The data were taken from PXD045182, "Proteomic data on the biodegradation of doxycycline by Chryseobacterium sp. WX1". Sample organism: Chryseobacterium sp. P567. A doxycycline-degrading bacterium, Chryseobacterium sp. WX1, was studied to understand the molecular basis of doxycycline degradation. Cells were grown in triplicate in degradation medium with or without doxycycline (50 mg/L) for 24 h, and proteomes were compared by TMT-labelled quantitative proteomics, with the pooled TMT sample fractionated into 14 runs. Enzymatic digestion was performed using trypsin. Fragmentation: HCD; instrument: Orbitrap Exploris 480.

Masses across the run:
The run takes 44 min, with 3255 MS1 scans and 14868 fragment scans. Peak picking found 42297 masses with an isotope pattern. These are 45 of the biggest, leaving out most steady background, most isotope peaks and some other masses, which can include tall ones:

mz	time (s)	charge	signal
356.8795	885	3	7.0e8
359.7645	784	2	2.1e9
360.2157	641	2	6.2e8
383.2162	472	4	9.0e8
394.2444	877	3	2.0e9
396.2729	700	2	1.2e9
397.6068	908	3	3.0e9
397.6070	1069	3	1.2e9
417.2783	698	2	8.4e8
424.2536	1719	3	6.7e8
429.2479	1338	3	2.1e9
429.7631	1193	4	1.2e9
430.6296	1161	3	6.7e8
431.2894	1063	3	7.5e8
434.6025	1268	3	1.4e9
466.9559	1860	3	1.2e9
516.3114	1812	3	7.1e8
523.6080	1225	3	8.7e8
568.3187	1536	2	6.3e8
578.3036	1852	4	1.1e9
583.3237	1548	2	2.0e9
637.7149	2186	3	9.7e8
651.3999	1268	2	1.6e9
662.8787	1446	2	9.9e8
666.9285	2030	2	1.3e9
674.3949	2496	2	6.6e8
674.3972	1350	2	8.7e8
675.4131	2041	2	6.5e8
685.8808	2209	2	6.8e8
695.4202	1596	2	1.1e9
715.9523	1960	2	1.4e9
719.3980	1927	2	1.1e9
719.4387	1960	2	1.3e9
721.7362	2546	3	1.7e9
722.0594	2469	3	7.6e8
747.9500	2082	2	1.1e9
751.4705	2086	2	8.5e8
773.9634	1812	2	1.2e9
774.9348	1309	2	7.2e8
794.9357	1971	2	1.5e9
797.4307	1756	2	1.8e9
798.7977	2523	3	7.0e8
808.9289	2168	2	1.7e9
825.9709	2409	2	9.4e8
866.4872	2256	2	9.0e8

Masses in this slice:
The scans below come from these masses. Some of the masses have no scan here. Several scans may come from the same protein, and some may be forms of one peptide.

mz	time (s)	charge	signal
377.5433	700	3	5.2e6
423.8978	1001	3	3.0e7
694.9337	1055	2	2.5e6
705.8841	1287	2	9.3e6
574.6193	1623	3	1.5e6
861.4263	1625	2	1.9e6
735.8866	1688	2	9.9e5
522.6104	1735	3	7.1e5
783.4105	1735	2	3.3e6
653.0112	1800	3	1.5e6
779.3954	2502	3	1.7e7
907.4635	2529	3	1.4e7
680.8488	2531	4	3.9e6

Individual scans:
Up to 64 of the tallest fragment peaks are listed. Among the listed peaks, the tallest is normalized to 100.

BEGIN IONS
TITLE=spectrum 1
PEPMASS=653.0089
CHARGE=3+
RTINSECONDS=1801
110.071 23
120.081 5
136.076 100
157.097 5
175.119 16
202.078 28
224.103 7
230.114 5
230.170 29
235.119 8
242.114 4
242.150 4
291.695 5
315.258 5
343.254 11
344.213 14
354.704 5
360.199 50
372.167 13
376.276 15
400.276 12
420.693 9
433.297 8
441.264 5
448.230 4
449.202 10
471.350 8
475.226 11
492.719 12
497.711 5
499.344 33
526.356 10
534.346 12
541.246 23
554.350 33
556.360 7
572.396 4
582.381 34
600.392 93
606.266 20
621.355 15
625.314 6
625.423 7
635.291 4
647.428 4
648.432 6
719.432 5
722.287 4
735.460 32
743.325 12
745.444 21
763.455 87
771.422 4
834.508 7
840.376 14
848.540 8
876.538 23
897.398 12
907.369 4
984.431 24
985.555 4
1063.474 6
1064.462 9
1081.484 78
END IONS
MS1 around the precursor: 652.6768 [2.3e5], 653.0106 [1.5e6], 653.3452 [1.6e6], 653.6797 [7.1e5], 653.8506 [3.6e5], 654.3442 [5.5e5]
Marked peaks: [(175.12, "y1 +R"), (360.20, "y3 +GQ"), (475.23, "y4 +D"), (606.27, "y5 +M"), (743.33, "y6 +H"), (372.17, "y6 2+"), (840.38, "y7 +P"), (420.69, "y7 2+"), (897.40, "y8 +G"), (449.20, "y8 2+"), (984.43, "y9 +S"), (492.72, "y9 2+"), (1081.48, "y10 +P"), (541.25, "y10 2+"), (343.25, "b1 +(+229.16)-L"), (400.28, "b2 +G"), (499.34, "b3 +V"), (600.39, "b4 +T"), (763.46, "b5 +Y"), (876.54, "b6 +I"), (1063.47, "y10-H2O"), (1064.46, "y10-NH3"), (582.38, "b4-H2O"), (745.44, "b5-H2O"), (315.26, "a1"), (471.35, "a3"), (572.40, "a4"), (735.46, "a5"), (848.54, "a6"), (157.10, "int GV"), (224.10, "int PSG-H2O"), (235.12, "int PH"), (242.11, "int PSG"), (110.07, "Imm-H"), (136.08, "Imm-Y"), (230.17, "whole tag")]
Peptide call: (+229.16)-LGVTYIPSGPHMDGQR
Est. probability: 0.99

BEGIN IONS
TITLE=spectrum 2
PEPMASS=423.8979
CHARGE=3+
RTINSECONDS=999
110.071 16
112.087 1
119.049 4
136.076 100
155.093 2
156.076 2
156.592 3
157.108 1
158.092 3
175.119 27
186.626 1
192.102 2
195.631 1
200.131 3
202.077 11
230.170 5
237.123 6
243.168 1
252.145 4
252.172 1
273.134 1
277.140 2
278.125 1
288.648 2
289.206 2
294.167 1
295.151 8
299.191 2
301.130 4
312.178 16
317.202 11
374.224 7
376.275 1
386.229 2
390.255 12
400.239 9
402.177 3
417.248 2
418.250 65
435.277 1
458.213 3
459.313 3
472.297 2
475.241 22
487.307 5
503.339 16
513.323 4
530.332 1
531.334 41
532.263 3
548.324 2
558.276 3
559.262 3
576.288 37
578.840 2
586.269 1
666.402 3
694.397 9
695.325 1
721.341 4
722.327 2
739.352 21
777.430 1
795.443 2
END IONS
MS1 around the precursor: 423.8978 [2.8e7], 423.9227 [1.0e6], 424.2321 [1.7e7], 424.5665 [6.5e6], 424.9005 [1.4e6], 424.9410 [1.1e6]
Marked peaks: [(175.12, "y1 +R"), (312.18, "y2 +H"), (156.59, "y2 2+"), (475.24, "y3 +Y"), (576.29, "y4 +T"), (288.65, "y4 2+"), (739.35, "y5 +Y"), (317.20, "b1 +(+229.16)-S"), (418.25, "b2 +T"), (531.33, "b3 +I"), (694.40, "b4 +Y"), (795.44, "b5 +T"), (157.11, "y1-H2O"), (158.09, "y1-NH3"), (294.17, "y2-H2O"), (295.15, "y2-NH3"), (458.21, "y3-NH3"), (558.28, "y4-H2O"), (559.26, "y4-NH3"), (721.34, "y5-H2O"), (722.33, "y5-NH3"), (400.24, "b2-H2O"), (513.32, "b3-H2O"), (777.43, "b5-H2O"), (289.21, "a1"), (390.26, "a2"), (503.34, "a3"), (666.40, "a4"), (273.13, "int YH-CO"), (301.13, "int YH"), (402.18, "int TYH"), (110.07, "Imm-H"), (112.09, "Imm-R-NH3"), (136.08, "Imm-Y"), (230.17, "whole tag")]
Peptide call: (+229.16)-STIYTYHR
Est. probability: 0.99

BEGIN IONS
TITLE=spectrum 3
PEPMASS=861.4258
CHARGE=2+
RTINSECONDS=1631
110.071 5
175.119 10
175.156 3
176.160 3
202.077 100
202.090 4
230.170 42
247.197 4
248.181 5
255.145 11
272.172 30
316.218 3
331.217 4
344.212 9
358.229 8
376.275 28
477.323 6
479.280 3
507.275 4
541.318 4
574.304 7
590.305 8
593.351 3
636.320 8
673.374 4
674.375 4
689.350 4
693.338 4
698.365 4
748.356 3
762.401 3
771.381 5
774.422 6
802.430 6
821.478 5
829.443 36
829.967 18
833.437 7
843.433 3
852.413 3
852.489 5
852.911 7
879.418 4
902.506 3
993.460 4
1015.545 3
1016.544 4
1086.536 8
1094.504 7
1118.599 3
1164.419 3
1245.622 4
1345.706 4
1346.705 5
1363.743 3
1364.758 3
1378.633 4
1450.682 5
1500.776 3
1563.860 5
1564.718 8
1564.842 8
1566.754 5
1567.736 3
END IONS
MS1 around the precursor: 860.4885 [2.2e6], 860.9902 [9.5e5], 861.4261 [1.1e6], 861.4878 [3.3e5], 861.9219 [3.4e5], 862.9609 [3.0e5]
Marked peaks: [(175.12, "y1 +R"), (272.17, "y2 +P"), (843.43, "y7"), (1086.54, "y9 +GW"), (1378.63, "y11 +YE"), (344.21, "b1 +(+229.16)-N"), (507.28, "b2 +Y"), (636.32, "b3 +E"), (693.34, "b4 +G"), (879.42, "b5 +W"), (993.46, "b6 +N"), (1094.50, "b7 +T"), (1450.68, "b10 +INE"), (255.15, "y2-NH3"), (316.22, "a1"), (479.28, "a2"), (852.41, "prec-H2O 2+"), (852.91, "prec-NH3 2+"), (230.17, "whole tag")]
Peptide call: (+229.16)-NYEGWNTINEPR
Est. probability: 0.99

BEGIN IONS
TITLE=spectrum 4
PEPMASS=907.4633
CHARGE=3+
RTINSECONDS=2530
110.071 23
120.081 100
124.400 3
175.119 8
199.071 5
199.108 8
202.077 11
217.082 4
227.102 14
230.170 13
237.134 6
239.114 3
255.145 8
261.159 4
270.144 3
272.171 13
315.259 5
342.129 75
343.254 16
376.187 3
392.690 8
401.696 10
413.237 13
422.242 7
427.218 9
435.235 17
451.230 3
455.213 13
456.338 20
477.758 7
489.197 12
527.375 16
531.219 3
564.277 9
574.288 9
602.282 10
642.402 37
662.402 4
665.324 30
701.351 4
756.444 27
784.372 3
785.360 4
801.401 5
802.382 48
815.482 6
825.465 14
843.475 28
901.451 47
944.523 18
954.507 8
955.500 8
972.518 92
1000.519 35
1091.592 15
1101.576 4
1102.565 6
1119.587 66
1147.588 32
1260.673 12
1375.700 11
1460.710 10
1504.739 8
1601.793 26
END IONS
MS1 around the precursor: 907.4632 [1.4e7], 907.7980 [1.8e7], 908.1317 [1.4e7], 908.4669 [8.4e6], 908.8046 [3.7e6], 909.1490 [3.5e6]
Marked peaks: [(175.12, "y1 +R"), (272.17, "y2 +P"), (435.24, "y3 +Y"), (564.28, "y4 +E"), (665.32, "y5 +T"), (802.38, "y6 +H"), (401.70, "y6 2+"), (901.45, "y7 +V"), (451.23, "y7 2+"), (1000.52, "y8 +V"), (1147.59, "y9 +F"), (1260.67, "y10 +L"), (1375.70, "y11 +D"), (1504.74, "y12 +E"), (1601.79, "y13 +P"), (801.40, "y13 2+"), (343.25, "b1 +(+229.16)-L"), (456.34, "b2 +L"), (527.38, "b3 +A"), (642.40, "b4 +D"), (756.44, "b5 +N"), (843.48, "b6 +S"), (972.52, "b7 +E"), (1119.59, "b8 +F"), (1460.71, "b11 +PED"), (255.15, "y2-NH3"), (784.37, "y6-H2O"), (785.36, "y6-NH3"), (392.69, "y6-H2O 2+"), (825.47, "b6-H2O"), (954.51, "b7-H2O"), (955.50, "b7-NH3"), (1101.58, "b8-H2O"), (1102.57, "b8-NH3"), (315.26, "a1"), (815.48, "a6"), (944.52, "a7"), (1091.59, "a8"), (199.07, "int SE-H2O"), (199.11, "int PE-CO"), (217.08, "int SE"), (227.10, "int PE"), (237.13, "int VH"), (239.11, "int HT"), (261.16, "int LF"), (342.13, "int PED"), (376.19, "int DLF"), (455.21, "int PEDL"), (489.20, "int FPED"), (531.22, "int HTEY"), (602.28, "int PEDLF"), (701.35, "int PEDLFV"), (110.07, "Imm-H"), (120.08, "Imm-F"), (230.17, "whole tag")]
Peptide call: (+229.16)-LLADNSEFPEDLFVVHTEYPR
Est. probability: 0.99

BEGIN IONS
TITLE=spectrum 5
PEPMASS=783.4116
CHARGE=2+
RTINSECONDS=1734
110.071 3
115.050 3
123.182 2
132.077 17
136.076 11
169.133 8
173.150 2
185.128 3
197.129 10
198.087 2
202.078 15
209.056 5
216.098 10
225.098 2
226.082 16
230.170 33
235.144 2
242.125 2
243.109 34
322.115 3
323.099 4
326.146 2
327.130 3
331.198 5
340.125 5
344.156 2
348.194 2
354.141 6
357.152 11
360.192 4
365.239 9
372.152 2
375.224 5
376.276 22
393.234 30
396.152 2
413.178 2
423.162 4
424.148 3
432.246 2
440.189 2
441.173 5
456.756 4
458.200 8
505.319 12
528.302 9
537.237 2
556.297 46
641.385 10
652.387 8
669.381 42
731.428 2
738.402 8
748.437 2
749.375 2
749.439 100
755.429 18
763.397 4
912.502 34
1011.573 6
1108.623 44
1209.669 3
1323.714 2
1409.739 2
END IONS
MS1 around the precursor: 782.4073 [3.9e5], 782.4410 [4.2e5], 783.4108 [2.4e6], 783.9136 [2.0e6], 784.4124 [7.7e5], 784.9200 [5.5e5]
Marked peaks: [(376.28, "y1 +K(+229.16)"), (505.32, "y2 +E"), (652.39, "y3 +F"), (749.44, "y4 +P"), (912.50, "y5 +Y"), (456.76, "y5 2+"), (1011.57, "y6 +V"), (1108.62, "y7 +P"), (1209.67, "y8 +T"), (1323.71, "y9 +N"), (243.11, "b2 +NQ"), (357.15, "b3 +N"), (458.20, "b4 +T"), (731.43, "y4-H2O"), (225.10, "b2-H2O"), (226.08, "b2-NH3"), (340.13, "b3-NH3"), (440.19, "b4-H2O"), (441.17, "b4-NH3"), (537.24, "b5-H2O"), (169.13, "int PV-CO"), (197.13, "int PV"), (198.09, "int NT-H2O"), (216.10, "int NT"), (326.15, "int QNT-H2O"), (344.16, "int QNT"), (360.19, "int PVY"), (136.08, "Imm-Y"), (230.17, "whole tag")]
Peptide call: NQNTPVYPFEK(+229.16)
Est. probability: 0.99

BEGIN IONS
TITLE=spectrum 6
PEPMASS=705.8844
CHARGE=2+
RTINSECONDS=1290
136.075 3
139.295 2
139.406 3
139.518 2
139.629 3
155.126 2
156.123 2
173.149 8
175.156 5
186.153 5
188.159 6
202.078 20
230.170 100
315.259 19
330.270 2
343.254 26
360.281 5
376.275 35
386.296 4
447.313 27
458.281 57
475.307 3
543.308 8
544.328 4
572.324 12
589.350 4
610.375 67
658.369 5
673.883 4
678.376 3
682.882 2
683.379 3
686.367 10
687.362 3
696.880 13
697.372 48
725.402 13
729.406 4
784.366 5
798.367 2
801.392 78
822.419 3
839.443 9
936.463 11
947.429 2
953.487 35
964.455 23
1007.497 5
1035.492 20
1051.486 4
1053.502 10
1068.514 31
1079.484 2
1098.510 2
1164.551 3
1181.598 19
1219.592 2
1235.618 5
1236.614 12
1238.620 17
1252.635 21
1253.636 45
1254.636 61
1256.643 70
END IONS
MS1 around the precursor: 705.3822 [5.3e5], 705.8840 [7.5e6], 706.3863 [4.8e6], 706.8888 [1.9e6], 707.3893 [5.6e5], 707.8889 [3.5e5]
Marked peaks: [(376.28, "y1 +K(+229.16)"), (447.31, "y2 +A"), (610.38, "y3 +Y"), (725.40, "y4 +D"), (839.44, "y5 +N"), (953.49, "y6 +N"), (1068.51, "y7 +D"), (343.25, "b1 +(+229.16)-L"), (458.28, "b2 +D"), (572.32, "b3 +N"), (686.37, "b4 +N"), (801.39, "b5 +D"), (964.46, "b6 +Y"), (1035.49, "b7 +A"), (822.42, "y5-NH3"), (936.46, "y6-NH3"), (1051.49, "y7-NH3"), (784.37, "b5-NH3"), (947.43, "b6-NH3"), (315.26, "a1"), (544.33, "a3"), (658.37, "a4"), (1007.50, "a7"), (696.88, "prec-H2O 2+"), (697.37, "prec-NH3 2+"), (136.08, "Imm-Y"), (230.17, "whole tag")]
Peptide call: (+229.16)-LDNNDYAK(+229.16)
Est. probability: 0.99

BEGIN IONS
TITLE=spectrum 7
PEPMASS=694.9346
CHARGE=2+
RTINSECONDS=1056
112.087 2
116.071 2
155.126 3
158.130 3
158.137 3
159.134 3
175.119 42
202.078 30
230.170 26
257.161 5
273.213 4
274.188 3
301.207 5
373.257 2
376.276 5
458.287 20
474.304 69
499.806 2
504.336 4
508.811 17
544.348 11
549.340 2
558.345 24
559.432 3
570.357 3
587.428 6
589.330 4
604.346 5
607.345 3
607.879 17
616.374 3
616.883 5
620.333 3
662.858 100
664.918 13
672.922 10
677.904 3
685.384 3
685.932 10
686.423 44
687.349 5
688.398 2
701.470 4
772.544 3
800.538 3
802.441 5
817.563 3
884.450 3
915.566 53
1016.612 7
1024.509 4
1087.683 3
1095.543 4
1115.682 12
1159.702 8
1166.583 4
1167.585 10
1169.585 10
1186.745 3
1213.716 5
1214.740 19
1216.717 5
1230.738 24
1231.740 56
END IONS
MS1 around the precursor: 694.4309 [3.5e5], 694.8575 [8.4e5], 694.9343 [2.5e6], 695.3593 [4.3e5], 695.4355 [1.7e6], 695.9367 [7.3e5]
Marked peaks: [(175.12, "y1 +R"), (274.19, "y2 +V"), (373.26, "y3 +V"), (474.30, "y4 +T"), (589.33, "y5 +D"), (688.40, "y6 +V"), (802.44, "y7 +N"), (587.43, "b1 +(+229.16)-K(+229.16)"), (701.47, "b2 +N"), (800.54, "b3 +V"), (915.57, "b4 +D"), (458.29, "b4 2+"), (1016.61, "b5 +T"), (508.81, "b5 2+"), (1115.68, "b6 +V"), (558.35, "b6 2+"), (1214.74, "b7 +V"), (607.88, "b7 2+"), (257.16, "y2-NH3"), (499.81, "b5-H2O 2+"), (549.34, "b6-H2O 2+"), (559.43, "a1"), (772.54, "a3"), (1087.68, "a6"), (685.93, "prec-H2O 2+"), (686.42, "prec-NH3 2+"), (112.09, "Imm-R-NH3"), (230.17, "whole tag")]
Peptide call: (+229.16)-K(+229.16)NVDTVVR
Est. probability: 0.99

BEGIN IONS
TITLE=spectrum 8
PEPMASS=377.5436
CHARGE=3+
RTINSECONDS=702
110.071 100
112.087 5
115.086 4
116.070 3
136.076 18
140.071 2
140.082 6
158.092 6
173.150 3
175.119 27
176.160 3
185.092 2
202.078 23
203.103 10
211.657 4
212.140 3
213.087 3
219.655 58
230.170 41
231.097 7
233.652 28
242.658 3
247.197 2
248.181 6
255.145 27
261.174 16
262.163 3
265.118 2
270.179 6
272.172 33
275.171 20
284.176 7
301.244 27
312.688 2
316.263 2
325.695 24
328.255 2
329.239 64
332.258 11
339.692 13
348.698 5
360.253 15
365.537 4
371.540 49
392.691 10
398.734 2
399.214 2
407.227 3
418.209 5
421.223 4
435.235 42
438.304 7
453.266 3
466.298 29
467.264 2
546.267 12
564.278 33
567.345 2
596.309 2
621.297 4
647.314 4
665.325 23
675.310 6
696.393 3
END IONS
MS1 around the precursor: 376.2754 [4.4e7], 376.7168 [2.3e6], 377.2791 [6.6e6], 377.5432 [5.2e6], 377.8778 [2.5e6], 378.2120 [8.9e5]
Relative to scan 4, this peptide measures about 1589.76 Da lighter. Recurring here: that scan's y1, y2, y3, y4 and y5.
Marked peaks: [(175.12, "y1 +R"), (272.17, "y2 +P"), (435.24, "y3 +Y"), (564.28, "y4 +E"), (665.33, "y5 +T"), (329.24, "b1 +(+229.16)-V"), (466.30, "b2 +H"), (233.65, "b2 2+"), (567.35, "b3 +T"), (284.18, "b3 2+"), (696.39, "b4 +E"), (348.70, "b4 2+"), (158.09, "y1-NH3"), (255.15, "y2-NH3"), (418.21, "y3-NH3"), (546.27, "y4-H2O"), (647.31, "y5-H2O"), (392.69, "y6-H2O 2+"), (275.17, "b3-H2O 2+"), (339.69, "b4-H2O 2+"), (421.22, "b5-H2O 2+"), (301.24, "a1"), (438.30, "a2"), (371.54, "prec-H2O 3+"), (203.10, "int TE-CO"), (213.09, "int TE-H2O"), (231.10, "int TE"), (110.07, "Imm-H"), (112.09, "Imm-R-NH3"), (136.08, "Imm-Y"), (230.17, "whole tag")]
Peptide call: (+229.16)-VHTEYPR
Est. probability: 0.99

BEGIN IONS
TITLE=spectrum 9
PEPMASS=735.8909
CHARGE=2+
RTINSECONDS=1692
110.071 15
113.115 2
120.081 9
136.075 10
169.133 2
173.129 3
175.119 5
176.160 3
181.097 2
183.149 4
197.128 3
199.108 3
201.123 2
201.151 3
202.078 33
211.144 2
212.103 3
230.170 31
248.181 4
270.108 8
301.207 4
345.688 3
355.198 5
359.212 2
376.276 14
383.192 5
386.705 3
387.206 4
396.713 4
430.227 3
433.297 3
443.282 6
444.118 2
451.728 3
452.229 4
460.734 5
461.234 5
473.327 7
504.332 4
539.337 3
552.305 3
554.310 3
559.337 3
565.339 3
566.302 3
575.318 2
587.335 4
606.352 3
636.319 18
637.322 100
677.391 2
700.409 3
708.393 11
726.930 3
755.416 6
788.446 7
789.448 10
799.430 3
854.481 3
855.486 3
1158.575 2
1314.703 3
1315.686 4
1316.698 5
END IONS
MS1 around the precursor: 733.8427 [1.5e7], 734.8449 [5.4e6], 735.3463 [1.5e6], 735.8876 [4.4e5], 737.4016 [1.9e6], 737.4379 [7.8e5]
Marked peaks: -
Peptide call: unknown

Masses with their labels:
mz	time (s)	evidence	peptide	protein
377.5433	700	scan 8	(+229.16)-VHTEYPR	Uncharacterized protein (A0A0N0IXZ2)
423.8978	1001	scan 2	(+229.16)-STIYTYHR	DUF4835 family protein (A0A411DPA6)
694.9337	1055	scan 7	(+229.16)-K(+229.16)NVDTVVR	Type VI secretion system baseplate subunit TssG (A0A411DN49)
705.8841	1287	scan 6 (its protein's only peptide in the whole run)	(+229.16)-LDNNDYAK(+229.16)	DUF4595 domain-containing protein (A0A411DIX2) (rests on one peptide)
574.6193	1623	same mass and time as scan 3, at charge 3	(+229.16)-NYEGWNTINEPR	DUF4835 family protein (A0A411DPA6)
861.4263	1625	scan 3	(+229.16)-NYEGWNTINEPR	DUF4835 family protein (A0A411DPA6)
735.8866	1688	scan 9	unassigned	-
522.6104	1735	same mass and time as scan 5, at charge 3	NQNTPVYPFEK(+229.16)	Anthranilate synthase component 1 (A0A411DLS6)
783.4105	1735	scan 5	NQNTPVYPFEK(+229.16)	Anthranilate synthase component 1 (A0A411DLS6)
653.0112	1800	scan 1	(+229.16)-LGVTYIPSGPHMDGQR	Type VI secretion system baseplate subunit TssG (A0A411DN49)
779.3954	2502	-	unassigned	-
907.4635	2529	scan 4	(+229.16)-LLADNSEFPEDLFVVHTEYPR	Uncharacterized protein (A0A0N0IXZ2)
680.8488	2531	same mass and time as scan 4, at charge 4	(+229.16)-LLADNSEFPEDLFVVHTEYPR	Uncharacterized protein (A0A0N0IXZ2)

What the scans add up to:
- Scans 1 and 7: 2 peptides of Type VI secretion system baseplate subunit TssG (EU348_11200, A0A411DN49, Chryseobacterium indologenes). These scans cover residues 96-103 and 226-241 of its 313 residues.
- Scans 2 and 3: 2 peptides of DUF4835 family protein (EU348_13575, A0A411DPA6, Chryseobacterium indologenes). These scans cover residues 177-188 and 207-214 of its 301 residues.
- Scans 4 and 8: 2 peptides of Uncharacterized protein (AOB46_01325, A0A0N0IXZ2, Chryseobacterium indologenes). These scans cover residues 7-27 of its 79 residues.